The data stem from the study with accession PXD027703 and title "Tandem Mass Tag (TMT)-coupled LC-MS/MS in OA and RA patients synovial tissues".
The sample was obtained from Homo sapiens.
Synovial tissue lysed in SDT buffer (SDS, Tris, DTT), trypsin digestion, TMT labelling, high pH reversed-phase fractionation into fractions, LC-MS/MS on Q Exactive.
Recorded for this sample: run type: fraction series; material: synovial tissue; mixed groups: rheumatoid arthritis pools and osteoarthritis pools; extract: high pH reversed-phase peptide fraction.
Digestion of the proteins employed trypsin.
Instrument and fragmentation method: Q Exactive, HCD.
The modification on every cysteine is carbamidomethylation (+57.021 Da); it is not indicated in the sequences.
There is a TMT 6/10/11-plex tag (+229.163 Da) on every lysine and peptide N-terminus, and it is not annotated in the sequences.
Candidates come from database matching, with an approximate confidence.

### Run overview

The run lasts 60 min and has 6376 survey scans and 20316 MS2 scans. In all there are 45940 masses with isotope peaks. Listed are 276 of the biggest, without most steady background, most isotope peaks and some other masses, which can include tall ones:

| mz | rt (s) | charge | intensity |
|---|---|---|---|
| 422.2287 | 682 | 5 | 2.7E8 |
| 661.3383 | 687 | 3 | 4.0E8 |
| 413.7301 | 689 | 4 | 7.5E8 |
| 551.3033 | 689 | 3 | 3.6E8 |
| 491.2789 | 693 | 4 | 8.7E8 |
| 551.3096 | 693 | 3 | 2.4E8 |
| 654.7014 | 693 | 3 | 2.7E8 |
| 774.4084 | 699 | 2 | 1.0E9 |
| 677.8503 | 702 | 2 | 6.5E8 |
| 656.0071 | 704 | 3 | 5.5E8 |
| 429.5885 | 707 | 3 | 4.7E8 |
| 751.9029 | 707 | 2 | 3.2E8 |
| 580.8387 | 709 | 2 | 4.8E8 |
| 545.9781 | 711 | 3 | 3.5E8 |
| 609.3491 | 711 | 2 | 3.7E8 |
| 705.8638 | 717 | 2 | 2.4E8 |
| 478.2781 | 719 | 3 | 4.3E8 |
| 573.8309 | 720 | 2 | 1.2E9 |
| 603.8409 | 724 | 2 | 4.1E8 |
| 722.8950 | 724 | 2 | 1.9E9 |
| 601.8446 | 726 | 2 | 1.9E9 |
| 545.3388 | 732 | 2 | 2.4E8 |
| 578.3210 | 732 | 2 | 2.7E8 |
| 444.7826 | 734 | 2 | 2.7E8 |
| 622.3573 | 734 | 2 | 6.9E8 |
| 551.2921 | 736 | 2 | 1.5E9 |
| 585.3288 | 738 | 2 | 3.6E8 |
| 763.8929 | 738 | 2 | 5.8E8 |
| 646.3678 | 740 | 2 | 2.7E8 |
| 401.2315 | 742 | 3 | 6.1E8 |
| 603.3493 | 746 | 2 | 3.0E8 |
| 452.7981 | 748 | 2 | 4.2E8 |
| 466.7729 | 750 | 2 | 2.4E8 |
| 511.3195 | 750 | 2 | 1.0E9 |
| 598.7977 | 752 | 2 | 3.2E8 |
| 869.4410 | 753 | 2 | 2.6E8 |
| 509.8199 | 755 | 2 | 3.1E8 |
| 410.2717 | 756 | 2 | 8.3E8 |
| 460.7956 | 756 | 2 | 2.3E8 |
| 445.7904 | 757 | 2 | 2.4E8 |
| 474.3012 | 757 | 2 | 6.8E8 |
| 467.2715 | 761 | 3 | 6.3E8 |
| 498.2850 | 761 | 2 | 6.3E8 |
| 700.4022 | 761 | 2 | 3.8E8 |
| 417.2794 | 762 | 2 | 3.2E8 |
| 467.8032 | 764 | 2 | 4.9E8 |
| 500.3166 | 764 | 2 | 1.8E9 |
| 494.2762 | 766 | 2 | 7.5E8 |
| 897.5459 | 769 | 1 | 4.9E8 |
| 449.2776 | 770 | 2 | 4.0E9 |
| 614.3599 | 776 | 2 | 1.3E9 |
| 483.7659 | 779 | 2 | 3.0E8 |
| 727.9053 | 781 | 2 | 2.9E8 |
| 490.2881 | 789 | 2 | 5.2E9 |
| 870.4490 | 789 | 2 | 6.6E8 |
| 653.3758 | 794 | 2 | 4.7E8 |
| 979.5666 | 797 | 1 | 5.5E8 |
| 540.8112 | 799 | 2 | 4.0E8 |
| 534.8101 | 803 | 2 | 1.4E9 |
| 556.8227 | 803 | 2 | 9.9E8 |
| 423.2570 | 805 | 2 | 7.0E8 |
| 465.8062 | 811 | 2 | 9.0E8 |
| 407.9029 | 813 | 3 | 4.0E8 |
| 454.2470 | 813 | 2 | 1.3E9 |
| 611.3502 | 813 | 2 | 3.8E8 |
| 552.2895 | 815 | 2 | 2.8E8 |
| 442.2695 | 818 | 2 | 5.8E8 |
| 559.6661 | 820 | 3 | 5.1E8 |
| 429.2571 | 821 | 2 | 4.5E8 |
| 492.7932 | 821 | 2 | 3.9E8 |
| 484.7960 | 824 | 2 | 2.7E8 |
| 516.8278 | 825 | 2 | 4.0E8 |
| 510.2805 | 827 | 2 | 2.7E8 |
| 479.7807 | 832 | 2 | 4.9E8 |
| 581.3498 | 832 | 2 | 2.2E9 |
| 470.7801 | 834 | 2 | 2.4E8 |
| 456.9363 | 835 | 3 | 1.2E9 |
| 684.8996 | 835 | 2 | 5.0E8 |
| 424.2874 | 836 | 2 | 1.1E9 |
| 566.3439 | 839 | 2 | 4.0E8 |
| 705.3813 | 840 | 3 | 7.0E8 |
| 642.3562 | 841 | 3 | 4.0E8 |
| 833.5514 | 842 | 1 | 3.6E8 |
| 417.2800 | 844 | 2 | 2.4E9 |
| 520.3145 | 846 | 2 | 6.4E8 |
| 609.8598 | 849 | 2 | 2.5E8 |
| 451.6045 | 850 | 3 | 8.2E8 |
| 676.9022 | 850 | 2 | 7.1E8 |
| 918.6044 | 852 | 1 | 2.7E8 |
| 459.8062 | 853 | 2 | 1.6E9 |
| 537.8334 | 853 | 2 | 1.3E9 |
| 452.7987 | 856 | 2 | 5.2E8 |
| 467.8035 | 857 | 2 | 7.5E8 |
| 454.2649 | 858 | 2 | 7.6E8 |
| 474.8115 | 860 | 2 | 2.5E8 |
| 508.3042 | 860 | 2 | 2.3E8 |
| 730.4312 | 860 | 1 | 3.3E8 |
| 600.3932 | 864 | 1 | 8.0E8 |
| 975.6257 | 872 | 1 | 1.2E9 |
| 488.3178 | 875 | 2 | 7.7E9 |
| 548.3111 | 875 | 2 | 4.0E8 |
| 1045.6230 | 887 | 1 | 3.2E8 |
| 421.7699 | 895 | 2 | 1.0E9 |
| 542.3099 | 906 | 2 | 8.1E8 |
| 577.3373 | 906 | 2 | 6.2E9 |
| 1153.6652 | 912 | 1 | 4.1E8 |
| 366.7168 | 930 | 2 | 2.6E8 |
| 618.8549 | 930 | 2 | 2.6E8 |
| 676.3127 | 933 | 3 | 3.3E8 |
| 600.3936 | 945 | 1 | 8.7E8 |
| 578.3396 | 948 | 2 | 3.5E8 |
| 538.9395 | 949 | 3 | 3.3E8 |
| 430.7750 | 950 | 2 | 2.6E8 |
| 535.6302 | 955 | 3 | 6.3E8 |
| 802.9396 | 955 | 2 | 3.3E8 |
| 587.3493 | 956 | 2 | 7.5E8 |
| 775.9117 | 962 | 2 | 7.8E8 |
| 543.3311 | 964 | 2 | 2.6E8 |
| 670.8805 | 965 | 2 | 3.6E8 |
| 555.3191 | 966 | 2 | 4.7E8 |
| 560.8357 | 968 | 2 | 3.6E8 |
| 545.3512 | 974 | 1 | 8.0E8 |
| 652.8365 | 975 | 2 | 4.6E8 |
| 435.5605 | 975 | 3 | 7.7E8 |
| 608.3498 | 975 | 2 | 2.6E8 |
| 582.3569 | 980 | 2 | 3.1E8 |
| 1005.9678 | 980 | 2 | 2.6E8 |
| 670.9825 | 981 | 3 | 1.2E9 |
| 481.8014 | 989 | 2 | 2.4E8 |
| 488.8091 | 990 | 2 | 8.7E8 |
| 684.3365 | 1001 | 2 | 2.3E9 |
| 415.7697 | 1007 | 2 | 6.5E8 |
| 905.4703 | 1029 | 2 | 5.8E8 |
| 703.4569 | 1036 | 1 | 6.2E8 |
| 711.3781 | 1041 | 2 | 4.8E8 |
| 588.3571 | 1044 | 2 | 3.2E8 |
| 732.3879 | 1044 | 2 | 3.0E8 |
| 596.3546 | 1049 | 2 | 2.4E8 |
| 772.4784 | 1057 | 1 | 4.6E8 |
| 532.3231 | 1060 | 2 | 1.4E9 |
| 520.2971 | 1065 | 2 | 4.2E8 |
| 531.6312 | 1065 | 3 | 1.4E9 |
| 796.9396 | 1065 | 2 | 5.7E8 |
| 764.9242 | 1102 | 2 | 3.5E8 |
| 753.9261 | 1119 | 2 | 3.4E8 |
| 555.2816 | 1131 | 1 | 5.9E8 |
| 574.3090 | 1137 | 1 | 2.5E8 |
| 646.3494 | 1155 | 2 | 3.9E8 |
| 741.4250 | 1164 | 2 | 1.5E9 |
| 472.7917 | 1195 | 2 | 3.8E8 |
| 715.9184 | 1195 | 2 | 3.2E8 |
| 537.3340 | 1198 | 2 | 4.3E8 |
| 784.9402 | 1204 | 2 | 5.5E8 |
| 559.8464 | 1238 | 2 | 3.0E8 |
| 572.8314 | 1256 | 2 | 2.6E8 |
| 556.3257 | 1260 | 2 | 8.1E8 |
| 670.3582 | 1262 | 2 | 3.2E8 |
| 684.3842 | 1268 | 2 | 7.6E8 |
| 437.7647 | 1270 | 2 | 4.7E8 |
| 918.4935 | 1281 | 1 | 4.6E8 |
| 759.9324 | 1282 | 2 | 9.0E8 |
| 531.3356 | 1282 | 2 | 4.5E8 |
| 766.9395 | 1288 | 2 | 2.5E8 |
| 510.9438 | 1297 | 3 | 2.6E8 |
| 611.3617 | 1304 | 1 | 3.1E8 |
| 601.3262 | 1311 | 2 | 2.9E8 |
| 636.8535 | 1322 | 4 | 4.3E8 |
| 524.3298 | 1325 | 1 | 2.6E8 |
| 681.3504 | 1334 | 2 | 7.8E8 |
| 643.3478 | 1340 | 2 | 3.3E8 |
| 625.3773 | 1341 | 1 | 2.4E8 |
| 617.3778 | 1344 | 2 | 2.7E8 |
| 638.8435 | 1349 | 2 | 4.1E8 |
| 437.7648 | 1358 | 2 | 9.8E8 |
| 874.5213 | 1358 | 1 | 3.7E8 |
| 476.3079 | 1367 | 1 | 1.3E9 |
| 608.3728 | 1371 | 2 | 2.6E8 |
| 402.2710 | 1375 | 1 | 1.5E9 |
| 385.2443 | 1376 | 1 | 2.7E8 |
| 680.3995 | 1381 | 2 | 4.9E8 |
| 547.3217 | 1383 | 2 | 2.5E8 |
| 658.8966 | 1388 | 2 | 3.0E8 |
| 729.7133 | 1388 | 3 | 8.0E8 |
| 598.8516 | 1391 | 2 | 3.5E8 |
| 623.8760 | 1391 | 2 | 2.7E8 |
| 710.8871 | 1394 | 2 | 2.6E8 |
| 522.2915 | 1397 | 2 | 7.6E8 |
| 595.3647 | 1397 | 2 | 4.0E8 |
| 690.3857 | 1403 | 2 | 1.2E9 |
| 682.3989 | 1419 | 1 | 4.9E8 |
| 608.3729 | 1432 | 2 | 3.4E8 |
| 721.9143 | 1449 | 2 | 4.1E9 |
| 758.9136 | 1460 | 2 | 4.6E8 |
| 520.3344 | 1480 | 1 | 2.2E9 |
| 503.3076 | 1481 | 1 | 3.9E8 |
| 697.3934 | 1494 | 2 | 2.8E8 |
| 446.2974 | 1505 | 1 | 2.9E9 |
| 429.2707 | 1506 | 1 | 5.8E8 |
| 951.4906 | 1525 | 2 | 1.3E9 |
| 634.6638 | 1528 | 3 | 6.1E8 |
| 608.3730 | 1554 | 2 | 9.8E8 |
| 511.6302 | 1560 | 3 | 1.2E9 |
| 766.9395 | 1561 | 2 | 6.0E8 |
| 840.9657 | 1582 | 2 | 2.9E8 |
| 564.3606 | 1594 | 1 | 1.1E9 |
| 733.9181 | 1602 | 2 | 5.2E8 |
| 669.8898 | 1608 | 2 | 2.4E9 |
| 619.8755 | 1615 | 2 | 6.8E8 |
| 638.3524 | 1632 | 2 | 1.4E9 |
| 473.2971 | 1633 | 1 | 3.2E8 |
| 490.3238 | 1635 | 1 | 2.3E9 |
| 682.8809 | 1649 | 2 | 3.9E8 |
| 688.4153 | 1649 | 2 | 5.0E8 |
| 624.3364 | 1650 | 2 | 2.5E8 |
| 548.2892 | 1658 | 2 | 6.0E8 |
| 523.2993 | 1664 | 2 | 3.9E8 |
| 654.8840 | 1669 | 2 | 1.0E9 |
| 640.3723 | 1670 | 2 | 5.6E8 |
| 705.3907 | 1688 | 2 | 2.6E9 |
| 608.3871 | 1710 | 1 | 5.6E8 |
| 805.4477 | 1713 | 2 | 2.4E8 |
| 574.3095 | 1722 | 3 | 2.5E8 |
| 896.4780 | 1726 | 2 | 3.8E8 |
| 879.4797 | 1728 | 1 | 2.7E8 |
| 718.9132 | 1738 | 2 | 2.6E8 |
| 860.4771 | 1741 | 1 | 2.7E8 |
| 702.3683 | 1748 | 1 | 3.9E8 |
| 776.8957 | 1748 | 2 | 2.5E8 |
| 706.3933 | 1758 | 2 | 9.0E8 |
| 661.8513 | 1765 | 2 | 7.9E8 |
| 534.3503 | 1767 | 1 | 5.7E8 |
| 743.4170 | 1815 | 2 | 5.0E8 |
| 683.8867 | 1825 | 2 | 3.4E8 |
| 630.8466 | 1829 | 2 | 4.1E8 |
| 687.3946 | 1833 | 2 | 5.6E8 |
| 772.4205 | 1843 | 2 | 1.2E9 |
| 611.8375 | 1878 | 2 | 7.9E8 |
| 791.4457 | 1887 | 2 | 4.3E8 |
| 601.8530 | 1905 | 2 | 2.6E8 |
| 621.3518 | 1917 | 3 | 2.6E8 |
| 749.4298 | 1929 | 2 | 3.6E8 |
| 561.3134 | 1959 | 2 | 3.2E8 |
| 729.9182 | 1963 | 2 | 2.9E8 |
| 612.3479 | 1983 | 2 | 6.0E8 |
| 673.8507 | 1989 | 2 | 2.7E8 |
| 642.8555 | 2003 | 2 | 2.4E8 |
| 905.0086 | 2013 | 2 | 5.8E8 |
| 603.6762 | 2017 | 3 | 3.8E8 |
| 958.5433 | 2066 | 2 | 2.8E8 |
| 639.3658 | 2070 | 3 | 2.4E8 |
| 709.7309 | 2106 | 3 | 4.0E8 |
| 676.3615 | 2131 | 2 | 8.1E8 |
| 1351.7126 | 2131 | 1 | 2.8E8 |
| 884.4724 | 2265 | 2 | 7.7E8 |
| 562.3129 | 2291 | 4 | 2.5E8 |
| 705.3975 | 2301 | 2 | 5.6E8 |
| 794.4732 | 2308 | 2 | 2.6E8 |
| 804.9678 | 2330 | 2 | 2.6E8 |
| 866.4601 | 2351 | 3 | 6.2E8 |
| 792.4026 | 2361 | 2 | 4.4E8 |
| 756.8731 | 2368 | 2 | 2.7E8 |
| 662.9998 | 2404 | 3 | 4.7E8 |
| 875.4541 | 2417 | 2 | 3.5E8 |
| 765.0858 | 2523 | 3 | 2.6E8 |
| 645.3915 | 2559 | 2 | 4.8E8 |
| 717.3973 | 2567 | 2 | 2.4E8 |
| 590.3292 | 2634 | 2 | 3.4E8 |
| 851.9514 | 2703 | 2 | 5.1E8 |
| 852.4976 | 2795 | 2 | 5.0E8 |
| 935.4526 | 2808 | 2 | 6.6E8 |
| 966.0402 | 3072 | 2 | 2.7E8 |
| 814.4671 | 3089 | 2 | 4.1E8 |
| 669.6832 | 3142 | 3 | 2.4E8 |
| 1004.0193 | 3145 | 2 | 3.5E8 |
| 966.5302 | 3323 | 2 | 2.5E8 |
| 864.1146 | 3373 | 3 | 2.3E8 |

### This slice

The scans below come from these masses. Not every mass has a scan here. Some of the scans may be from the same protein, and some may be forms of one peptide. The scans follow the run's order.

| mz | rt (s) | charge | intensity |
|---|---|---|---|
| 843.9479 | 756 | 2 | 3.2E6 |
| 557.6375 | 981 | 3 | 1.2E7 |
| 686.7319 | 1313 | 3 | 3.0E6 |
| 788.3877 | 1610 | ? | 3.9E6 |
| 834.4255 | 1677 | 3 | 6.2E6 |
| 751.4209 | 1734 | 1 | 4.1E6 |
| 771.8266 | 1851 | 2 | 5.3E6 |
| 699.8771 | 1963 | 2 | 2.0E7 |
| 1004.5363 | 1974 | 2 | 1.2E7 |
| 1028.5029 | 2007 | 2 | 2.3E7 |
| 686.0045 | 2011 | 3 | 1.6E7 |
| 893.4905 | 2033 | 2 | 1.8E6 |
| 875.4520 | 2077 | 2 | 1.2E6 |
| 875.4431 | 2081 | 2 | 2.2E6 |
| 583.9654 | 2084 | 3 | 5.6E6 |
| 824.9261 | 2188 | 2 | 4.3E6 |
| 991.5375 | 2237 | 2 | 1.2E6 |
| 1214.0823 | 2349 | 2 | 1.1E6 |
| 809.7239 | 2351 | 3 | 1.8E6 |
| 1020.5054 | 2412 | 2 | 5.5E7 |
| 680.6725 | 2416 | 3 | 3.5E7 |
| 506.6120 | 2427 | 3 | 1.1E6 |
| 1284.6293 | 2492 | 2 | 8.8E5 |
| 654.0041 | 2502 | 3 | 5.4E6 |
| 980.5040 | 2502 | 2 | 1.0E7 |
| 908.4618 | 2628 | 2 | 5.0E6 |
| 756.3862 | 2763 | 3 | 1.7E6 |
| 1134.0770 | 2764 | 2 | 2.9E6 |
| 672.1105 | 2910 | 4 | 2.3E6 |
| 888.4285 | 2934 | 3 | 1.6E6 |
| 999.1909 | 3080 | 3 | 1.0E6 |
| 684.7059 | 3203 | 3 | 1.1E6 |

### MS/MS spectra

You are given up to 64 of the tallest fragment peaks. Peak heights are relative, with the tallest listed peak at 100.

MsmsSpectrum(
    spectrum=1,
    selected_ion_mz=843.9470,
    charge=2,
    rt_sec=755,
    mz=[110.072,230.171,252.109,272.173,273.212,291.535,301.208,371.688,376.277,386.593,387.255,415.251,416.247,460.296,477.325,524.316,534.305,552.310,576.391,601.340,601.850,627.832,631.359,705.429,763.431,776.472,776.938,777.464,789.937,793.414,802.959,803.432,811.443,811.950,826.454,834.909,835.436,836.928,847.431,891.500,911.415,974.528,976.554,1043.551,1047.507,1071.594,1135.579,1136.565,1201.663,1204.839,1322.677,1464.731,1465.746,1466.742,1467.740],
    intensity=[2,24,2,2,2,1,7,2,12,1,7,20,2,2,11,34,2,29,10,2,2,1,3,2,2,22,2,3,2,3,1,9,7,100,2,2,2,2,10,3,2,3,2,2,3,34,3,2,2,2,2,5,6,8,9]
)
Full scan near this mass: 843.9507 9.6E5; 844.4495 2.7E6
First choice: ANHPM[Oxidation]DAEVTK
How sure: near certain
Ions assigned:
* 110.072 = immonium H
* 230.171 = whole tag
* 252.109 = NH internal
* 273.212 = a1
* 301.208 = b1
* 376.277 = y1
* 387.255 = a2
* 415.251 = b2
* 460.296 = y2-NH3
* 477.325 = y2
* 524.316 = a3
* 534.305 = b3-H2O
* 552.310 = b3
* 576.391 = y3
* 631.359 = b4-H2O
* 705.429 = y4
* 776.472 = y5
* 811.950 = prec-CH4SO^2
* 835.436 = prec-NH3^2
* 847.431 = b6-CH4SO
* 891.500 = y6
* 1047.507 = b8-CH4SO
* 1071.594 = y8-CH4SO
* 1135.579 = y8

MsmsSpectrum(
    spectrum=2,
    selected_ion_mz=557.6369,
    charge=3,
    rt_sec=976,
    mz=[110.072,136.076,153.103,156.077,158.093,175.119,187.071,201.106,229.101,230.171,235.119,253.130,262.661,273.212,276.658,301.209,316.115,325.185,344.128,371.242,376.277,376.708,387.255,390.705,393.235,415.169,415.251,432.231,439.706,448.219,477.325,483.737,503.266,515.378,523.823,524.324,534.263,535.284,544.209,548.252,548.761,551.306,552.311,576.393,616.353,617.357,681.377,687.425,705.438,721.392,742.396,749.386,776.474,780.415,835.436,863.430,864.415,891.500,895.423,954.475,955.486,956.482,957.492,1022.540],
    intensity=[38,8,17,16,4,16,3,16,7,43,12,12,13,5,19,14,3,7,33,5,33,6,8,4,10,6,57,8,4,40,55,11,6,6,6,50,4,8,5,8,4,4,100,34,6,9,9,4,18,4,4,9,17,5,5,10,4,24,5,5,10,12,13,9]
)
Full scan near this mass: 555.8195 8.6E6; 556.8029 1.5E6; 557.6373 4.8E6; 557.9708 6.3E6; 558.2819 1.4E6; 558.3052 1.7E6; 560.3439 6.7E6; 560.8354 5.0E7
Relative to scan 1, the neutral mass is about 15.99 Da lighter. The peaks in common include that scan's b2, b3, y1, y2, y3, y4, y5 and y6.
First choice: ANHPMDAEVTK
How sure: near certain
Ions assigned:
* 110.072 = immonium H
* 187.071 = DA internal
* 201.106 = PM-CO internal
* 229.101 = PM internal
* 230.171 = whole tag
* 235.119 = HP internal
* 273.212 = a1
* 276.658 = b3^2
* 301.209 = b1
* 316.115 = DAE internal
* 325.185 = b4^2
* 344.128 = PMD internal
* 376.277 = y1
* 387.255 = a2
* 390.705 = b5^2
* 415.169 = PMDA internal
* 415.251 = b2
* 439.706 = b6-NH3^2
* 448.219 = b6^2
* 477.325 = y2
* 483.737 = b7^2
* 503.266 = y7-NH3^2
* 535.284 = b3-NH3
* 544.209 = PMDAE internal
* 552.311 = b3
* 576.393 = y3
* 687.425 = y4-H2O
* 705.438 = y4
* 776.474 = y5
* 891.500 = y6
* 895.423 = b6
* 1022.540 = y7

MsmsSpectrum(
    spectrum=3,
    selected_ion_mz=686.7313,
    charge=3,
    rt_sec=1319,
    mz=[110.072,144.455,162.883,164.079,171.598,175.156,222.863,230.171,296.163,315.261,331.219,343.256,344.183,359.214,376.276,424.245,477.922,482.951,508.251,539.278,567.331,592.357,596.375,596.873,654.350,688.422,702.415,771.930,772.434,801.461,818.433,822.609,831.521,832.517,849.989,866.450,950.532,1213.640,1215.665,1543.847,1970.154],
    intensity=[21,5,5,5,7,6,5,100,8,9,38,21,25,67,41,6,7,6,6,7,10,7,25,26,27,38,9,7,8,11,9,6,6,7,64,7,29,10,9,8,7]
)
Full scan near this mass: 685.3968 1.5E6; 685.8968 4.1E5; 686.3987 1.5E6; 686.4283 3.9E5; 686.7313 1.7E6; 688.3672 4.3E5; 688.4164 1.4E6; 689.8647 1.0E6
First choice: EPPTPDKEISEK with an M+1 precursor
How sure: near certain
Ions assigned:
* 230.171 = whole tag
* 296.163 = PPT internal
* 331.219 = a1
* 359.214 = b1
* 376.276 = y1
* 592.357 = y3
* 596.375 = y6^2
* 596.873 = y6^2 M+1
* 702.415 = y8^2
* 801.461 = y10^2
* 849.989 = y11^2
* 866.450 = b6

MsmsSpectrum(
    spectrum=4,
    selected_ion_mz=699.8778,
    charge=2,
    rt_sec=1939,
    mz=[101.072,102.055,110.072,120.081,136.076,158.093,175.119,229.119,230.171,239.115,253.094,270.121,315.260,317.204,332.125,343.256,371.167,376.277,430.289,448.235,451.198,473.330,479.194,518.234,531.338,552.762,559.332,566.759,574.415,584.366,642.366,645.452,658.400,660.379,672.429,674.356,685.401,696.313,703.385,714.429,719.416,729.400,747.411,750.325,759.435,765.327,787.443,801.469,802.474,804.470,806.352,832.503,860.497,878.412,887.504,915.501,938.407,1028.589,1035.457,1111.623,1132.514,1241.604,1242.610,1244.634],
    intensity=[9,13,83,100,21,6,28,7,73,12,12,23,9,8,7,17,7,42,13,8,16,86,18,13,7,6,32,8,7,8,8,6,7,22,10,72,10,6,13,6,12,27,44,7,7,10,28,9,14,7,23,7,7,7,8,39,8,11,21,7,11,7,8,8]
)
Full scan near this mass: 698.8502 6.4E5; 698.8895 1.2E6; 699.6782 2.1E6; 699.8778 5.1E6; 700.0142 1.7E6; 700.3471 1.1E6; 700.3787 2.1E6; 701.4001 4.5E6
First choice: SLEDLQLTHN
How sure: near certain
Ions assigned:
* 101.072 = immonium Q
* 102.055 = immonium E
* 110.072 = immonium H
* 230.171 = whole tag
* 253.094 = y2-NH3
* 270.121 = y2
* 317.204 = b1
* 371.167 = y3
* 430.289 = b2
* 531.338 = a3
* 559.332 = b3
* 674.356 = b4
* 787.443 = b5
* 887.504 = a6
* 915.501 = b6
* 1028.589 = b7
* 1111.623 = b8-H2O

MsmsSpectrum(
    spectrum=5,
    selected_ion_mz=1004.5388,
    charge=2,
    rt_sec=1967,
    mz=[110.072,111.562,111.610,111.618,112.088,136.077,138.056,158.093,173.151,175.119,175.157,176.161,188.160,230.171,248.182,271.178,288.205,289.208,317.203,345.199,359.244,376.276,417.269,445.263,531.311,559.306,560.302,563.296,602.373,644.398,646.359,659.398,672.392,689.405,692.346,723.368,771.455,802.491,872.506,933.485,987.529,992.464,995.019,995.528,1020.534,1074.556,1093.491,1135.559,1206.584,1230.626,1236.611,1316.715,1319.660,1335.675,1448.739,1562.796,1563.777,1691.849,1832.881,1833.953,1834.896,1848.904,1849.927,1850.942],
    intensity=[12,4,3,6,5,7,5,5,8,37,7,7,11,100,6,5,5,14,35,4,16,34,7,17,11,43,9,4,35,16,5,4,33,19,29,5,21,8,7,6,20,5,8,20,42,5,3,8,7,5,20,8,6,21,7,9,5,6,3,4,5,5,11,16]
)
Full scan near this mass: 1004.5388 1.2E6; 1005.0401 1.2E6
First choice: SPYDGNETLLSPEK
How sure: very likely
Ions assigned:
* 136.077 = immonium Y
* 230.171 = whole tag
* 289.208 = a1
* 317.203 = b1
* 359.244 = y1-NH3
* 376.276 = y1
* 559.306 = b3-H2O
* 602.373 = y3
* 689.405 = y4
* 692.346 = b4
* 802.491 = y5
* 992.464 = b7
* 995.528 = prec-H2O^2
* 1093.491 = b8
* 1206.584 = b9
* 1316.715 = y10
* 1319.660 = b10
* 1691.849 = y13
Probable co-eluting peptide: SQNIVTDSSSLSAEAIR [z=2] - y1 175.119, y2 288.205, b2 445.263, b4 672.392, b5 771.455, b6 872.506, b7 987.529, y10 1020.534, y11 1135.559, y12 1236.611, y13 1335.675, b12 1448.739, y15 1562.796

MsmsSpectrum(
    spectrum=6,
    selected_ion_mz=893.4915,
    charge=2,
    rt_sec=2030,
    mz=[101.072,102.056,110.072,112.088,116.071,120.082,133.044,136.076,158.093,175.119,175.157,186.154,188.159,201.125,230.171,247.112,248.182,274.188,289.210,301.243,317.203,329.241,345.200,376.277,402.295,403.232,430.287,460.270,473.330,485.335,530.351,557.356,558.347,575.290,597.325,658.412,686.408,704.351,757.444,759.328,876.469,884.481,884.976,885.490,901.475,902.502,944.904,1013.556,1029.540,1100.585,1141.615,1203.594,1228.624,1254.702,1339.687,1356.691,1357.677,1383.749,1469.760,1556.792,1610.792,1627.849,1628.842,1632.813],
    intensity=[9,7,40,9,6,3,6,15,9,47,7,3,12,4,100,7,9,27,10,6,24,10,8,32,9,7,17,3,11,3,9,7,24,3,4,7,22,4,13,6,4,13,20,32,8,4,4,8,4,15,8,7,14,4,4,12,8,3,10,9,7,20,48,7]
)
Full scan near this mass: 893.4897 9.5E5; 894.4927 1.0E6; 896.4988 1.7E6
First choice: SLQQAQQQLEEVR
How sure: near certain
Ions assigned:
* 101.072 = immonium Q
* 102.056 = immonium E
* 112.088 = immonium R-NH3
* 158.093 = y1-NH3
* 175.119 = y1
* 230.171 = whole tag
* 274.188 = y2
* 289.210 = a1
* 317.203 = b1
* 402.295 = a2
* 403.232 = y3
* 430.287 = b2
* 530.351 = a3
* 558.347 = b3
* 658.412 = a4
* 686.408 = b4
* 757.444 = b5
* 884.481 = prec-H2O^2
* 884.976 = prec-NH3^2
* 901.475 = y7
* 1013.556 = b7
* 1029.540 = y8
* 1100.585 = y9
* 1141.615 = b8
* 1228.624 = y10
* 1254.702 = b9
* 1356.691 = y11
* 1383.749 = b10
* 1469.760 = y12

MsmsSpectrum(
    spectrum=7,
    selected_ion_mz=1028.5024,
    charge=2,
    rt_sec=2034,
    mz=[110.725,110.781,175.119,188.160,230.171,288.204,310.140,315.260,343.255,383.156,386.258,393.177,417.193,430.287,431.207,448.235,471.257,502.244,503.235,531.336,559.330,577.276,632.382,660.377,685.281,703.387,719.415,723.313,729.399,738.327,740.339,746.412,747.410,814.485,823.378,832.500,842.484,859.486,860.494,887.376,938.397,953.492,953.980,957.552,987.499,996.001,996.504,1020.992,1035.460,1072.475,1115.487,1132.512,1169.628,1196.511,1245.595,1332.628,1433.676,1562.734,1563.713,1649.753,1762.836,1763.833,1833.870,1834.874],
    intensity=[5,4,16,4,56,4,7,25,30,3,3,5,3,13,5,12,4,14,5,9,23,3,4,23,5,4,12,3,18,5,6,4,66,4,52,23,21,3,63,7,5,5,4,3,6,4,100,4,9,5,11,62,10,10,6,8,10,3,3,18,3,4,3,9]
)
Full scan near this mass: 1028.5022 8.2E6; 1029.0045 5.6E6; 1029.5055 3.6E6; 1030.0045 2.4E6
First choice: ISETSLPPDM[Oxidation]YECLR
How sure: near certain
Ions assigned:
* 175.119 = y1
* 230.171 = whole tag
* 288.204 = y2
* 310.140 = PPD internal
* 315.260 = a1
* 343.255 = b1
* 430.287 = b2
* 431.207 = y3-NH3
* 448.235 = y3
* 531.336 = a3
* 559.330 = b3
* 577.276 = y4
* 632.382 = a4
* 660.377 = b4
* 719.415 = a5
* 723.313 = y5-NH3
* 729.399 = b5-H2O
* 740.339 = y5
* 747.410 = b5
* 823.378 = y6-CH4SO
* 832.500 = a6
* 842.484 = b6-H2O
* 860.494 = b6
* 887.376 = y6
* 957.552 = b7
* 996.504 = prec-CH4SO^2
* 1035.460 = y8-CH4SO
* 1132.512 = y9-CH4SO
* 1169.628 = b9
* 1196.511 = y9
* 1245.595 = y10-CH4SO
* 1332.628 = y11-CH4SO
* 1433.676 = y12-CH4SO
* 1649.753 = y14-CH4SO

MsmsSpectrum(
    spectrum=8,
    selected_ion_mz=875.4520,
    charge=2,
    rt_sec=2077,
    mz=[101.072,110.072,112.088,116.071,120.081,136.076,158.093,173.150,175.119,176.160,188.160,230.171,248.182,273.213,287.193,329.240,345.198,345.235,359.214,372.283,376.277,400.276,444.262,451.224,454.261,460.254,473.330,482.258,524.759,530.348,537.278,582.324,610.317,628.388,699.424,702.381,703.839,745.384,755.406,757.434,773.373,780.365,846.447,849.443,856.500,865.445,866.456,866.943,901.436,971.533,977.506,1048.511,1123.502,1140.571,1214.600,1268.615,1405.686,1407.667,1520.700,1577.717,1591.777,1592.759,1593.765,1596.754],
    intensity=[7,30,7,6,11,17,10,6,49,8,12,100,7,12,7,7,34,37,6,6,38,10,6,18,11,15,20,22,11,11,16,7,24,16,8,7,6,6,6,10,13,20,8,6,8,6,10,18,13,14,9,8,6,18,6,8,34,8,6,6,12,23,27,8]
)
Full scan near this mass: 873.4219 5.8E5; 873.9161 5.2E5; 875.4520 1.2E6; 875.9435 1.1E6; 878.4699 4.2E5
First choice: DHQYQFLEDAVR
How sure: very likely
Ions assigned:
* 101.072 = immonium Q
* 110.072 = immonium H
* 112.088 = immonium R-NH3
* 120.081 = immonium F
* 136.076 = immonium Y
* 158.093 = y1-NH3
* 175.119 = y1
* 230.171 = whole tag
* 345.198 = b1
* 454.261 = a2
* 460.254 = y4
* 482.258 = b2
* 524.759 = b6^2
* 582.324 = a3
* 610.317 = b3
* 702.381 = y6
* 745.384 = a4
* 773.373 = b4
* 849.443 = y7
* 866.943 = prec-NH3^2
* 901.436 = b5
* 977.506 = y8
* 1048.511 = b6
* 1140.571 = y9
* 1268.615 = y10
* 1405.686 = b9

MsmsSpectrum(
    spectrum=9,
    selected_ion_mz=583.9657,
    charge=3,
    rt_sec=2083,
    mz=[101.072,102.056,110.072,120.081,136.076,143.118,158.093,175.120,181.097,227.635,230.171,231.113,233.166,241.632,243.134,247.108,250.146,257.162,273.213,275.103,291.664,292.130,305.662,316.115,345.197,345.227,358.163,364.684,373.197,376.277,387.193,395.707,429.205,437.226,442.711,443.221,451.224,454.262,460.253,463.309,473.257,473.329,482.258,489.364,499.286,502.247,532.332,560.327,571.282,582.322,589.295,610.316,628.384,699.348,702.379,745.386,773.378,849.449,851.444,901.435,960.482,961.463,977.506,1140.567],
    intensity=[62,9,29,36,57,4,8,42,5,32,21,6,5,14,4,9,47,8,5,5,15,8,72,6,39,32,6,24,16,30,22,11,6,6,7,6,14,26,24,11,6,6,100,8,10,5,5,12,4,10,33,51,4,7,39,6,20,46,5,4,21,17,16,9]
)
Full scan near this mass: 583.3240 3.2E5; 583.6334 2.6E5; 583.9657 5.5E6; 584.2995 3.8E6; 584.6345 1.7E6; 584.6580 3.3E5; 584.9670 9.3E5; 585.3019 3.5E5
The same neutral mass as scan 8, at another charge and at about the same time. The peaks in common include that scan's b4, b5, y1, y4, y6, y7, y8 and y9.
First choice: DHQYQFLEDAVR
How sure: near certain
Ions assigned:
* 101.072 = immonium Q
* 102.056 = immonium E
* 110.072 = immonium H
* 120.081 = immonium F
* 136.076 = immonium Y
* 158.093 = y1-NH3
* 175.120 = y1
* 230.171 = whole tag
* 241.632 = b2^2
* 243.134 = LE internal
* 257.162 = y2-NH3
* 292.130 = QY internal
* 305.662 = b3^2
* 316.115 = EDA internal
* 345.197 = b1
* 345.227 = y3
* 358.163 = LED internal
* 387.193 = b4^2
* 442.711 = b5-NH3^2
* 443.221 = y4-NH3
* 451.224 = b5^2
* 454.262 = a2
* 460.253 = y4
* 482.258 = b2
* 571.282 = y5-H2O
* 582.322 = a3
* 589.295 = y5
* 610.316 = b3
* 702.379 = y6
* 745.386 = a4
* 773.378 = b4
* 849.449 = y7
* 901.435 = b5
* 960.482 = y8-NH3
* 977.506 = y8
* 1140.567 = y9

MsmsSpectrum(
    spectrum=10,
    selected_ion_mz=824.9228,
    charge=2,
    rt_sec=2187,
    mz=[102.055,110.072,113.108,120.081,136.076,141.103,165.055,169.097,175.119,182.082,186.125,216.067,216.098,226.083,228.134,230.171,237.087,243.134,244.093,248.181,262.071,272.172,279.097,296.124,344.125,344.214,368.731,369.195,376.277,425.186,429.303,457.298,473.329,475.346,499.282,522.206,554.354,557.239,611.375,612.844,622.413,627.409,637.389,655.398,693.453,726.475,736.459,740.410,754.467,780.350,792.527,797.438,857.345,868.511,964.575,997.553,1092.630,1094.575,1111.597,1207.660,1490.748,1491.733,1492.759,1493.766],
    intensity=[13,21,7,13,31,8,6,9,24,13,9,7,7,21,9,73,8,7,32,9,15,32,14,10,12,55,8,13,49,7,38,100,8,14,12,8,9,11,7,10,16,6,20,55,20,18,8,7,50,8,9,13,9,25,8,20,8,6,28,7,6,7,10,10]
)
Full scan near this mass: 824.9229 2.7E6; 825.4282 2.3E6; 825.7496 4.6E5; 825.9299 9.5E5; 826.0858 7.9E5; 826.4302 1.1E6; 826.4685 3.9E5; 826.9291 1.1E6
First choice: NIPTVNENLENY
How sure: near certain
Ions assigned:
* 102.055 = immonium E
* 136.076 = immonium Y
* 182.082 = y1
* 216.098 = NE-CO internal
* 226.083 = NE-H2O internal
* 228.134 = NL internal
* 230.171 = whole tag
* 243.134 = LE internal
* 244.093 = NE internal
* 279.097 = y2-NH3
* 296.124 = y2
* 344.214 = b1
* 429.303 = a2
* 457.298 = b2
* 554.354 = b3
* 637.389 = b4-H2O
* 655.398 = b4
* 726.475 = a5
* 736.459 = b5-H2O
* 754.467 = b5
* 868.511 = b6
* 997.553 = b7
* 1094.575 = b8-NH3
* 1111.597 = b8
* 1207.660 = b9-NH3

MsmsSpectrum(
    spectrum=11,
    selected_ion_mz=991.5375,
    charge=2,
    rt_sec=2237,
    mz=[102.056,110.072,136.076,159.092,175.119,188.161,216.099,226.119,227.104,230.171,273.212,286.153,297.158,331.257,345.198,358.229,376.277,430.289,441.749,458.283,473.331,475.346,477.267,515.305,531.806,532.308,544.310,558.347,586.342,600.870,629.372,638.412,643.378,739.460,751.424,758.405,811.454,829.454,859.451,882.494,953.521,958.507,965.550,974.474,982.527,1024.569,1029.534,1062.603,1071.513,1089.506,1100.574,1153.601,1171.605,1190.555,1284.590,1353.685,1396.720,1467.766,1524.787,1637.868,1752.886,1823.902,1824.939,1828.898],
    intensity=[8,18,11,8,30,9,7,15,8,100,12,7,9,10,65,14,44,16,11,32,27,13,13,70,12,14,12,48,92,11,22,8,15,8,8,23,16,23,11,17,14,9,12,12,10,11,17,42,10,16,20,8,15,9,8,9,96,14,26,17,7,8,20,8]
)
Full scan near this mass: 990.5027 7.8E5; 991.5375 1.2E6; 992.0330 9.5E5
First choice: DLGAPQAAAEAELAAAQR
How sure: very likely
Ions assigned:
* 102.056 = immonium E
* 175.119 = y1
* 226.119 = PQ internal
* 230.171 = whole tag
* 286.153 = y2-NH3
* 297.158 = APQ internal
* 345.198 = b1
* 430.289 = a2
* 458.283 = b2
* 515.305 = b3
* 558.347 = a4
* 586.342 = b4
* 629.372 = y6
* 811.454 = b6
* 829.454 = y8
* 882.494 = b7
* 953.521 = b8
* 958.507 = y9
* 982.527 = prec-H2O^2
* 1024.569 = b9
* 1029.534 = y10
* 1100.574 = y11
* 1153.601 = b10
* 1171.605 = y12
* 1353.685 = b12
* 1396.720 = y14
* 1467.766 = y15
* 1524.787 = y16
* 1637.868 = y17

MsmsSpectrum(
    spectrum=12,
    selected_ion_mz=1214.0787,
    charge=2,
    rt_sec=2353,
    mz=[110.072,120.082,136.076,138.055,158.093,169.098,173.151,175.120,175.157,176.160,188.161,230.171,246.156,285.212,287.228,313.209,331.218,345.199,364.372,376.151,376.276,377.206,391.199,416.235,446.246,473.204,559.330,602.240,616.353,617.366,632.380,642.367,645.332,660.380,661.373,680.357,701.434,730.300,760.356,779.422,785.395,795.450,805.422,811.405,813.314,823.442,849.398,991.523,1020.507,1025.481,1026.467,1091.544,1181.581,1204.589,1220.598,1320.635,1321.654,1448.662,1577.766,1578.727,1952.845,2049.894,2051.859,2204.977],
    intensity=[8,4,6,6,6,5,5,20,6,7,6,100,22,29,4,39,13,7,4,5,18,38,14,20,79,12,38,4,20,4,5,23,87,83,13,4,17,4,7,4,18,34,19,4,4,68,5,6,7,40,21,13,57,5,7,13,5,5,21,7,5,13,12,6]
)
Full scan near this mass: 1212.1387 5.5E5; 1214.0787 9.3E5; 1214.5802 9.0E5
First choice: M[Oxidation]PPYDEQTQAFIDAAQEAR with an M+1 precursor
How sure: very likely
Ions assigned:
* 120.082 = immonium F
* 136.076 = immonium Y
* 158.093 = y1-NH3
* 175.120 = y1
* 230.171 = whole tag
* 246.156 = y2
* 376.151 = PYD internal
* 377.206 = b1
* 473.204 = PPYD internal
* 645.332 = y6
* 730.300 = PPYDEQ internal
* 760.356 = y7
* 849.398 = b5
* 1020.507 = y9
* 1025.481 = y18^2
* 1091.544 = y10
* 1181.581 = prec-CH4SO^2
* 1204.589 = prec-H2O^2
* 1320.635 = y12
* 1577.766 = y14

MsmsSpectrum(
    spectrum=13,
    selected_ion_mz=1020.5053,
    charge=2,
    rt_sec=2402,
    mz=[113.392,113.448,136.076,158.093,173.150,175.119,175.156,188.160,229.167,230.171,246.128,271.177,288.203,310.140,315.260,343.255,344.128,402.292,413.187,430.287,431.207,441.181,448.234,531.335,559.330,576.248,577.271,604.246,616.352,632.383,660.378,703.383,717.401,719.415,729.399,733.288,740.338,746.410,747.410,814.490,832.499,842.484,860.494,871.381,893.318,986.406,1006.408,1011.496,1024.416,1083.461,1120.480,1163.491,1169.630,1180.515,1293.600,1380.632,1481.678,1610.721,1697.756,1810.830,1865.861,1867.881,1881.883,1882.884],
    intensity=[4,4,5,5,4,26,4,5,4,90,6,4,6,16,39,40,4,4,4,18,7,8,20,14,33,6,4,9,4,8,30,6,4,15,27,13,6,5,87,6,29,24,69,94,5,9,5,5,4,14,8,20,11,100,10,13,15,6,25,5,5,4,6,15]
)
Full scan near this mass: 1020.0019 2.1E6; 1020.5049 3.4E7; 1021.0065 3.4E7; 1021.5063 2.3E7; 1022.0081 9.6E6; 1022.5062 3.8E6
Against scan 7, this peptide measures about 15.99 Da lighter. The peaks in common include scan 7's b5, b6, b9, y1, y2, y3, y4 and y5. Shifted by that mass: that scan's y6 to 871.381, y9 to 1180.515.
First choice: ISETSLPPDMYECLR
How sure: near certain
Ions assigned:
* 136.076 = immonium Y
* 158.093 = y1-NH3
* 175.119 = y1
* 230.171 = whole tag
* 271.177 = y2-NH3
* 288.203 = y2
* 310.140 = PPD internal
* 315.260 = a1
* 343.255 = b1
* 344.128 = PDM internal
* 402.292 = a2
* 430.287 = b2
* 431.207 = y3-NH3
* 441.181 = PPDM internal
* 448.234 = y3
* 531.335 = a3
* 559.330 = b3
* 577.271 = y4
* 604.246 = PPDMY internal
* 632.383 = a4
* 660.378 = b4
* 719.415 = a5
* 729.399 = b5-H2O
* 733.288 = PPDMYE internal
* 740.338 = y5
* 747.410 = b5
* 832.499 = a6
* 842.484 = b6-H2O
* 860.494 = b6
* 871.381 = y6
* 986.406 = y7
* 1011.496 = prec-H2O^2
* 1083.461 = y8
* 1163.491 = y9-NH3
* 1169.630 = b9
* 1180.515 = y9
* 1293.600 = y10
* 1380.632 = y11
* 1481.678 = y12
* 1610.721 = y13
* 1697.756 = y14

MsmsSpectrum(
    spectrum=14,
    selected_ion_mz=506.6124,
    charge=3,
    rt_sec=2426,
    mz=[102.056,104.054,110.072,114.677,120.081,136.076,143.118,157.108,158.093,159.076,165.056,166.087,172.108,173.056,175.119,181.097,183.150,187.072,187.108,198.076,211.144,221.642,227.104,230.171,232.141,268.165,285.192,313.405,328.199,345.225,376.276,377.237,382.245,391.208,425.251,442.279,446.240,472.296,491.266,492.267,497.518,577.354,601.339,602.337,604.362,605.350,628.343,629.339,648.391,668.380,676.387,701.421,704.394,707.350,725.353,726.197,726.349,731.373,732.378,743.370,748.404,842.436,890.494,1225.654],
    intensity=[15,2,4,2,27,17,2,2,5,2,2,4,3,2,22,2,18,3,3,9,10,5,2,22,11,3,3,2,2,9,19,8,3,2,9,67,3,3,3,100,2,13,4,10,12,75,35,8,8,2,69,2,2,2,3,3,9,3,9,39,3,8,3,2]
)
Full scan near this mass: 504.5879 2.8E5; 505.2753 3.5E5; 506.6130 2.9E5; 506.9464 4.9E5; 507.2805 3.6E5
First choice: FDIAVDGEPLGR
How sure: near certain
Ions assigned:
* 102.056 = immonium E
* 120.081 = immonium F
* 157.108 = y1-H2O
* 158.093 = y1-NH3
* 159.076 = GE-CO internal
* 173.056 = DG internal
* 175.119 = y1
* 183.150 = PL-CO internal
* 187.072 = GE internal
* 211.144 = PL internal
* 221.642 = y4^2
* 227.104 = EP internal
* 230.171 = whole tag
* 232.141 = y2
* 268.165 = PLG internal
* 328.199 = y3-NH3
* 345.225 = y3
* 377.237 = b1
* 425.251 = y4-NH3
* 442.279 = y4
* 492.267 = b2
* 577.354 = a3
* 605.350 = b3
* 628.343 = y6
* 648.391 = a4
* 676.387 = b4
* 725.353 = y7-H2O
* 726.349 = y7-NH3
* 743.370 = y7
* 842.436 = y8

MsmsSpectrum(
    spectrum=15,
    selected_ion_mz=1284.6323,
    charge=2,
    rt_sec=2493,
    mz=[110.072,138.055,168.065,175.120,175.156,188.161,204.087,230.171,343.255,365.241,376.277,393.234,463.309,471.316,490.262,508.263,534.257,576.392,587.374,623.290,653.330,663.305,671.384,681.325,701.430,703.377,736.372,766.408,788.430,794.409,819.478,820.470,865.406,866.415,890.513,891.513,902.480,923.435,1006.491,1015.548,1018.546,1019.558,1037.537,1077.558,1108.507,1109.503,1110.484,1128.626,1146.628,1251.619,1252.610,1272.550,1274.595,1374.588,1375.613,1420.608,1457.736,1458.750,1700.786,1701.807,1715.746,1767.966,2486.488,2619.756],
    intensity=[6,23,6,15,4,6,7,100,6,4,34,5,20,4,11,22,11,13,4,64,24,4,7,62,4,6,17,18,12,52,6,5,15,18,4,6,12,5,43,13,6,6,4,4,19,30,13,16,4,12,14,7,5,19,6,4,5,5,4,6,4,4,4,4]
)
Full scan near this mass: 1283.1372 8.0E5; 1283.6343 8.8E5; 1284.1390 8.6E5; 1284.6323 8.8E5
First choice: LQTTDNLLPM[Oxidation]SPEEFDEVSR with an M+2 precursor
How sure: likely
Runners-up: LQTTDNLLP[Oxidation]MSPEEFDEVSR with an M+2 precursor (long shot); LQTTDNLLPMSP[Oxidation]EEFDEVSR with an M+2 precursor (long shot)
Ions assigned (best match):
* 175.120 = y1
* 230.171 = whole tag
* 343.255 = b1
* 471.316 = b2
* 490.262 = y4
* 788.430 = b5
* 902.480 = b6
* 1015.548 = b7
* 1128.626 = b8
* 1420.608 = y12-H2O

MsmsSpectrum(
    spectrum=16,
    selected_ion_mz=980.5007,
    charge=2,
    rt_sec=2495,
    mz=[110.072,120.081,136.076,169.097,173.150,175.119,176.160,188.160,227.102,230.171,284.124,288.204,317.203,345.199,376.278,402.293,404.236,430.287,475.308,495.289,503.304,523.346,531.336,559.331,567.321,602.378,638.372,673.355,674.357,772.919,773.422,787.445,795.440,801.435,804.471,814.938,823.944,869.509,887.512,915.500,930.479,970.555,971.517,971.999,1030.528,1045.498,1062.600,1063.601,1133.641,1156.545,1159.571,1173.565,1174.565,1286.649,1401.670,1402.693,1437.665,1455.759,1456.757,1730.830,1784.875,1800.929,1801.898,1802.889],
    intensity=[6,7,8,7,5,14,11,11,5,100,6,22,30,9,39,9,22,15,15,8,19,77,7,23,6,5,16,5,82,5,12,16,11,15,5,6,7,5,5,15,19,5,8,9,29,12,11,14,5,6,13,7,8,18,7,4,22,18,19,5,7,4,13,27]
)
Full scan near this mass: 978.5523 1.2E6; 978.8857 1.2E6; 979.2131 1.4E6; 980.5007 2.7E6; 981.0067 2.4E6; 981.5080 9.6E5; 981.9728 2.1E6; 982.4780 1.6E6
First choice: SLEDLQDEYDFK
How sure: near certain
Ions assigned:
* 120.081 = immonium F
* 136.076 = immonium Y
* 230.171 = whole tag
* 317.203 = b1
* 376.278 = y1
* 402.293 = a2
* 430.287 = b2
* 523.346 = y2
* 531.336 = a3
* 559.331 = b3
* 638.372 = y3
* 674.357 = b4
* 787.445 = b5
* 801.435 = y4
* 887.512 = a6
* 915.500 = b6
* 930.479 = y5
* 971.999 = prec-NH3^2
* 1030.528 = b7
* 1045.498 = y6
* 1156.545 = y7-NH3
* 1159.571 = b8
* 1173.565 = y7
* 1174.565 = y7 M+1
* 1286.649 = y8
* 1401.670 = y9
* 1437.665 = b10

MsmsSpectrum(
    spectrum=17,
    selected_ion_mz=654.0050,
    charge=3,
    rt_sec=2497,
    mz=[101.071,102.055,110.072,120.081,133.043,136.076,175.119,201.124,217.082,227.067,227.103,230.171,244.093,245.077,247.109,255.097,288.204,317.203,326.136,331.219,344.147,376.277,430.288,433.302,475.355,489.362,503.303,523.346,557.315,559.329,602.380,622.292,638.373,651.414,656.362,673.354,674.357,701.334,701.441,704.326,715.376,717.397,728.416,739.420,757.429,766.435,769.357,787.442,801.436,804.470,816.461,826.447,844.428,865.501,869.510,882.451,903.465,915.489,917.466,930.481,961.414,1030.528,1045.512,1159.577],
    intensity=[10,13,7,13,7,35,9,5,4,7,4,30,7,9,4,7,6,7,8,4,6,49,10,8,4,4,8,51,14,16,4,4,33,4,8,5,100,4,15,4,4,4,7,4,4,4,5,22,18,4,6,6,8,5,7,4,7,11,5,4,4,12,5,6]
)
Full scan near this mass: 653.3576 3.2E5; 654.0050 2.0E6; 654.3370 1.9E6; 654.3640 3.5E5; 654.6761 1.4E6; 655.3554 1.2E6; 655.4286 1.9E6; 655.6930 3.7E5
Same neutral mass as scan 16, at another charge and at about the same time. Shared peaks include scan 16's b7, b8, y1, y2, y3, y4, y5 and y6.
First choice: SLEDLQDEYDFK
How sure: near certain
Ions assigned:
* 101.071 = immonium Q
* 102.055 = immonium E
* 120.081 = immonium F
* 136.076 = immonium Y
* 217.082 = ED-CO internal
* 227.067 = ED-H2O internal
* 230.171 = whole tag
* 244.093 = QD internal
* 245.077 = ED internal
* 317.203 = b1
* 376.277 = y1
* 430.288 = b2
* 523.346 = y2
* 559.329 = b3
* 638.373 = y3
* 674.357 = b4
* 787.442 = b5
* 801.436 = y4
* 930.481 = y5
* 1030.528 = b7
* 1045.512 = y6
* 1159.577 = b8

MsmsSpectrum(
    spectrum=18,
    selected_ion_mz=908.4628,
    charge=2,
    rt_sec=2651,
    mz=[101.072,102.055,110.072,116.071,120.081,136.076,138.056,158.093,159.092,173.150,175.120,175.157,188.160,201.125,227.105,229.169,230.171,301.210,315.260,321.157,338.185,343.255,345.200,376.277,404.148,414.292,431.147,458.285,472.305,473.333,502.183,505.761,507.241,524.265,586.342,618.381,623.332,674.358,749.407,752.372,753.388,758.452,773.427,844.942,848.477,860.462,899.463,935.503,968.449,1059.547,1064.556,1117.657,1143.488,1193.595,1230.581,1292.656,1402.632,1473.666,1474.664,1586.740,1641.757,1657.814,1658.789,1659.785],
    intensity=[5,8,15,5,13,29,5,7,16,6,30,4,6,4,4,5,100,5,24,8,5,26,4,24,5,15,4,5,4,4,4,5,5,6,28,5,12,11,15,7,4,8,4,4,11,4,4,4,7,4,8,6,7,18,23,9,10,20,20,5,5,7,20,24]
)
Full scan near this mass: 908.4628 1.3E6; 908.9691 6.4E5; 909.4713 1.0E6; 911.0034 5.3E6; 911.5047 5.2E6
First choice: IAGDYVSEEVWYR
How sure: near certain
Ions assigned:
* 102.055 = immonium E
* 136.076 = immonium Y
* 158.093 = y1-NH3
* 159.092 = immonium W
* 175.120 = y1
* 230.171 = whole tag
* 315.260 = a1
* 321.157 = y2-NH3
* 338.185 = y2
* 343.255 = b1
* 414.292 = b2
* 507.241 = y3-NH3
* 524.265 = y3
* 586.342 = b4
* 623.332 = y4
* 749.407 = b5
* 752.372 = y5
* 848.477 = b6
* 899.463 = prec-H2O^2
* 935.503 = b7
* 968.449 = y7
* 1064.556 = b8
* 1193.595 = b9
* 1230.581 = y9
* 1292.656 = b10
* 1402.632 = y11
* 1473.666 = y12
* 1474.664 = y12 M+1

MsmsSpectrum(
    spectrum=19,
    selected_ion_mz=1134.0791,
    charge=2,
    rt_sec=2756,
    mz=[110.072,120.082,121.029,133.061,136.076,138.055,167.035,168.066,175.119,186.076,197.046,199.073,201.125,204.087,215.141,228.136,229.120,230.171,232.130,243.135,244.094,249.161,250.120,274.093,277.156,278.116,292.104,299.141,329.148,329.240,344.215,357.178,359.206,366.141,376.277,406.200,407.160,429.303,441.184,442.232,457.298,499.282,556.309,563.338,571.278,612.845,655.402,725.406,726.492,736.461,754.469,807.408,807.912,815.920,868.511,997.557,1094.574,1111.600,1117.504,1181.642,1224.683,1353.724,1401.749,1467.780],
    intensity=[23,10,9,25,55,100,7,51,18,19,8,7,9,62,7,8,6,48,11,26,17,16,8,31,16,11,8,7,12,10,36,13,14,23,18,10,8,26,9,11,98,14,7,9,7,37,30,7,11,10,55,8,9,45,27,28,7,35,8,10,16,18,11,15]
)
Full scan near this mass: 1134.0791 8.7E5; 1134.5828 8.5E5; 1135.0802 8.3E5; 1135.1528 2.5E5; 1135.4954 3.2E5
Against scan 10, this peptide measures about 618.31 Da heavier. The peaks in common include that scan's b1, b2, b4, b5, b6, b7 and b8.
First choice: NIPTVNENLENYYLEVN
How sure: near certain
Ions assigned:
* 133.061 = y1
* 136.076 = immonium Y
* 230.171 = whole tag
* 232.130 = y2
* 344.215 = b1
* 357.178 = ENL internal
* 406.200 = YLE internal
* 407.160 = ENY internal
* 429.303 = a2
* 457.298 = b2
* 655.402 = b4
* 736.461 = b5-H2O
* 754.469 = b5
* 868.511 = b6
* 997.557 = b7
* 1094.574 = b8-NH3
* 1111.600 = b8
* 1224.683 = b9
* 1353.724 = b10
* 1467.780 = b11

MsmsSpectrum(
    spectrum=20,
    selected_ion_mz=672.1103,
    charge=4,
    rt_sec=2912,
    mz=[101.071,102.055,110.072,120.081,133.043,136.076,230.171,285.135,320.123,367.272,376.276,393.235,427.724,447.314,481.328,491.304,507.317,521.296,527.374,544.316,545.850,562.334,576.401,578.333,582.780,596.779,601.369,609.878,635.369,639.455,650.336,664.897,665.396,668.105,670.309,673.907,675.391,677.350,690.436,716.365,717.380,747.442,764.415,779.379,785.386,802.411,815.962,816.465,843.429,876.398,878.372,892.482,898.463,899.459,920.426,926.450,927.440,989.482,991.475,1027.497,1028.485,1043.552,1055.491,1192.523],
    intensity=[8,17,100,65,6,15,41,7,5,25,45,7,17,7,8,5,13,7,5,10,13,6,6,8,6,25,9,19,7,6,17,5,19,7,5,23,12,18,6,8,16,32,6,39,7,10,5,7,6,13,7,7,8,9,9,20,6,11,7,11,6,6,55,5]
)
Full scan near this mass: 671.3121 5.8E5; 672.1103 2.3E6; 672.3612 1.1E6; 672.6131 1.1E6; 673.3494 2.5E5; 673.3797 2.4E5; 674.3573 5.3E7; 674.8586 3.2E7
First choice: YQEEFEHFQQELDKK
How sure: near certain
Ions assigned:
* 101.071 = immonium Q
* 102.055 = immonium E
* 110.072 = immonium H
* 120.081 = immonium F
* 136.076 = immonium Y
* 230.171 = whole tag
* 285.135 = HF internal
* 367.272 = y2^2
* 376.276 = y1
* 393.235 = b1
* 481.328 = y4^2
* 521.296 = b2
* 544.316 = y9^3
* 545.850 = y5^2
* 596.779 = b7^2
* 601.369 = y6-NH3^2
* 609.878 = y6^2
* 650.336 = b3
* 664.897 = y7-H2O^2
* 665.396 = y7-NH3^2
* 670.309 = b8^2
* 673.907 = y7^2
* 747.442 = y8^2
* 779.379 = b4
* 926.450 = b5
* 1027.497 = a6
* 1055.491 = b6

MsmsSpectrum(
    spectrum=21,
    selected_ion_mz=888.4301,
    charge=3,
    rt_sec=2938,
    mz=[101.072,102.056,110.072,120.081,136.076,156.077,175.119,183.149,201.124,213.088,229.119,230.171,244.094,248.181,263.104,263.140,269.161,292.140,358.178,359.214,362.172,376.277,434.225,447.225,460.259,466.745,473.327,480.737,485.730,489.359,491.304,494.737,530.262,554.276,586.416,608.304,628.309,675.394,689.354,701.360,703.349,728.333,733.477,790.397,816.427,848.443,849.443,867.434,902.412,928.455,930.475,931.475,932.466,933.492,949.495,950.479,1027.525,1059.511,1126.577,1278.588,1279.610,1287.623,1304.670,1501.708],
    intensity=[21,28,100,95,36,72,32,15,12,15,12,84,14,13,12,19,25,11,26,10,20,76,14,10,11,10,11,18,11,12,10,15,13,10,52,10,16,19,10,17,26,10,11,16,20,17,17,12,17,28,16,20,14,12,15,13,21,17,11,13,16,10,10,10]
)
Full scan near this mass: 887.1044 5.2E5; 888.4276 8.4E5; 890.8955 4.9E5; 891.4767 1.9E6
First choice: GCIEM[Oxidation]DTLNEEVVSLYNFER
How sure: very likely
Ions assigned:
* 102.056 = immonium E
* 120.081 = immonium F
* 136.076 = immonium Y
* 175.119 = y1
* 230.171 = whole tag
* 447.225 = b2
* 628.309 = y10^2
* 689.354 = b4
* 728.333 = y5
* 928.455 = y7
* 1027.525 = y8
* 1126.577 = y9
* 1279.610 = b9

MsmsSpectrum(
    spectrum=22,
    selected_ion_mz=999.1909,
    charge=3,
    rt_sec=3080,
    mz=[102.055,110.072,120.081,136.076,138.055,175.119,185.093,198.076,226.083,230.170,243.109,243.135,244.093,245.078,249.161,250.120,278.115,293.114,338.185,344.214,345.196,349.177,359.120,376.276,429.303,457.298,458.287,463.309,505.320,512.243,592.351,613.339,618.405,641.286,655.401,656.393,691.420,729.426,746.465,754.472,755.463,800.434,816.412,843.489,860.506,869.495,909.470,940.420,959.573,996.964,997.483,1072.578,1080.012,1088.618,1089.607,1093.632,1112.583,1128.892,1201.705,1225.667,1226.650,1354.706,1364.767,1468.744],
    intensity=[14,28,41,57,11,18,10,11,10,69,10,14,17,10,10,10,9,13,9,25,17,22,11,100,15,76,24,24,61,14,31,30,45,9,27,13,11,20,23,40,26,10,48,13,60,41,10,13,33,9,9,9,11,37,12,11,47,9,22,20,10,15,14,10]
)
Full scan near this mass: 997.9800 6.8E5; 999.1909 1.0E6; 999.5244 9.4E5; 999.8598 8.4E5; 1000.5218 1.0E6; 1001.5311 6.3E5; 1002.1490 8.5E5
Compared with scan 19, the neutral mass is about 728.41 Da heavier. Recurring here: scan 19's b1, b2, b4 and b5.
First choice: NIPTVN[Deamidated]ENLENYYLEVNQLEK
How sure: very likely
Ions assigned:
* 102.055 = immonium E
* 136.076 = immonium Y
* 226.083 = EN-H2O internal
* 230.170 = whole tag
* 243.109 = NQ internal
* 243.135 = LE internal
* 244.093 = EN internal
* 245.078 = N[Deamidated]E internal
* 250.120 = NY-CO internal
* 278.115 = NY internal
* 344.214 = b1
* 359.120 = N[Deamidated]EN internal
* 376.276 = y1
* 429.303 = a2
* 457.298 = b2
* 505.320 = y2
* 592.351 = y8-H2O^2
* 618.405 = y3
* 655.401 = b4
* 746.465 = y4
* 754.472 = b5
* 860.506 = y5
* 869.495 = b6
* 959.573 = y6
* 1088.618 = y7
* 1112.583 = b8
* 1201.705 = y8
* 1225.667 = b9
* 1354.706 = b10
* 1364.767 = y9
* 1468.744 = b11

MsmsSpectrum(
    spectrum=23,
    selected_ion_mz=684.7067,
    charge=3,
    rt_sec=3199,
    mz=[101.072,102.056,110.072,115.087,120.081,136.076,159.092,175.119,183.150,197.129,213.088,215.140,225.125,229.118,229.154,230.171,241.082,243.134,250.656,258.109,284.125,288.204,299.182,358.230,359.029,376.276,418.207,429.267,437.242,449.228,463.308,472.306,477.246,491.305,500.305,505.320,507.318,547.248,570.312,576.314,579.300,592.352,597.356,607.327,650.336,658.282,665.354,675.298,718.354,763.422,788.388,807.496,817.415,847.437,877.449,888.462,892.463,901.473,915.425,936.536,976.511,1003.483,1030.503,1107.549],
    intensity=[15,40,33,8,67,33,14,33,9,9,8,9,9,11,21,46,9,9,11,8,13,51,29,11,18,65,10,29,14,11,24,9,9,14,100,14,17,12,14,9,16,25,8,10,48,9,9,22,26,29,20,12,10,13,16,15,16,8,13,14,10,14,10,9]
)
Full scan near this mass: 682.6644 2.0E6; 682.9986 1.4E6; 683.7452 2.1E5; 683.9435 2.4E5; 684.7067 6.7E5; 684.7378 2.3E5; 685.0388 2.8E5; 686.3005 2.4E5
First choice: QAAPPIELDAVWEDIR
How sure: near certain
Ions assigned:
* 101.072 = immonium Q
* 102.056 = immonium E
* 159.092 = immonium W
* 175.119 = y1
* 230.171 = whole tag
* 288.204 = y2
* 358.230 = b1
* 429.267 = b2
* 437.242 = PPIE internal
* 472.306 = a3
* 500.305 = b3
* 597.356 = b4
* 665.354 = PPIELD internal
* 718.354 = y5
* 807.496 = b6
* 817.415 = y6
* 888.462 = y7
* 936.536 = b7
* 1003.483 = y8

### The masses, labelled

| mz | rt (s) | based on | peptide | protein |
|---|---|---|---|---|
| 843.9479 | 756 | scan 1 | ANHPM[Oxidation]DAEVTK | AP2A1 |
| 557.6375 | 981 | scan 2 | ANHPMDAEVTK | AP2A1 |
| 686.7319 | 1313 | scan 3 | EPPTPDKEISEK with an M+1 precursor | LMAN1 |
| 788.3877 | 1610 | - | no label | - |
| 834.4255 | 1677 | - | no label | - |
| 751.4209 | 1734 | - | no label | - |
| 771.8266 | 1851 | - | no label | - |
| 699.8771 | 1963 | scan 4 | SLEDLQLTHN | LUM |
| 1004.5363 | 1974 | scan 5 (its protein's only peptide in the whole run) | SPYDGNETLLSPEK | QTRT1 (rests on one peptide) |
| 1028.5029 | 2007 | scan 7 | ISETSLPPDM[Oxidation]YECLR | LUM |
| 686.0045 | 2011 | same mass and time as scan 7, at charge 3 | ISETSLPPDM[Oxidation]YECLR | LUM |
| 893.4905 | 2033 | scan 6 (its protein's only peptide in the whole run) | SLQQAQQQLEEVR | DEF6 (rests on one peptide) |
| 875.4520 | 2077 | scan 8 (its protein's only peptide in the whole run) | DHQYQFLEDAVR | TRIM28 (rests on one peptide) |
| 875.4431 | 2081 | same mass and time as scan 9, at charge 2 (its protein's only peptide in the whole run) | DHQYQFLEDAVR | TRIM28 (rests on one peptide) |
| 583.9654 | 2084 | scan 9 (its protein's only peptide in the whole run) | DHQYQFLEDAVR | TRIM28 (rests on one peptide) |
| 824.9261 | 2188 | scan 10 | NIPTVNENLENY | LUM |
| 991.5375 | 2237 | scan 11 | DLGAPQAAAEAELAAAQR | LAMA5 |
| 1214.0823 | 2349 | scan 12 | M[Oxidation]PPYDEQTQAFIDAAQEAR with an M+1 precursor | PRKCSH |
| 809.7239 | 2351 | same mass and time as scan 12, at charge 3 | M[Oxidation]PPYDEQTQAFIDAAQEAR with an M+1 precursor | PRKCSH |
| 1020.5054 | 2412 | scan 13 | ISETSLPPDMYECLR | LUM |
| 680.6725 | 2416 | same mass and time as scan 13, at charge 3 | ISETSLPPDMYECLR | LUM |
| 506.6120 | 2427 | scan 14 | FDIAVDGEPLGR | PPIA |
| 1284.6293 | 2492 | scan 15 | LQTTDNLLPM[Oxidation]SPEEFDEVSR with an M+2 precursor (site uncertain) | STAT1 |
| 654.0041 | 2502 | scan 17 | SLEDLQDEYDFK | STAT1 |
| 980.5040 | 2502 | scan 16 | SLEDLQDEYDFK | STAT1 |
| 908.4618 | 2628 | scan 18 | IAGDYVSEEVWYR | AP2A1 (or a close relative) |
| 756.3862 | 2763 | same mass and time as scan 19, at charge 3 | NIPTVNENLENYYLEVN | LUM |
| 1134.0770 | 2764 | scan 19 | NIPTVNENLENYYLEVN | LUM |
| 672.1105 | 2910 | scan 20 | YQEEFEHFQQELDKK | LMAN1 |
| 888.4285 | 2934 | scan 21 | GCIEM[Oxidation]DTLNEEVVSLYNFER | LAMA5 |
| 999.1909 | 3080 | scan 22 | NIPTVN[Deamidated]ENLENYYLEVNQLEK | LUM |
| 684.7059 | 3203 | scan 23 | QAAPPIELDAVWEDIR | PRPF40A |

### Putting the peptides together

- Scans 1, 2 and 18: 2 peptides of AP-2 complex subunit alpha-1 (AP2A1, O95782). These scans cover residues 452-464 and 895-905 of its 977 residues. 1 of the peptides could also come from a close relative.
- Scans 3 and 20: 2 peptides of Protein ERGIC-53 (LMAN1, P49257). These scans cover residues 273-284 and 289-303 of its 510 residues.
- Scans 4, 7, 10, 13, 19 and 22: 5 peptides of Lumican (LUM, P51884). These scans cover residues 138-147, 268-288 and 316-330 of its 338 residues.
- Scans 11 and 21: 2 peptides of Laminin subunit alpha-5 (LAMA5, O15230). These scans cover residues 2330-2347 and 2898-2917 of its 3695 residues.
- Scans 15, 16 and 17: 2 peptides of Signal transducer and activator of transcription 1-alpha/beta (STAT1, P42224). These scans cover residues 162-173 and 717-736 of its 750 residues.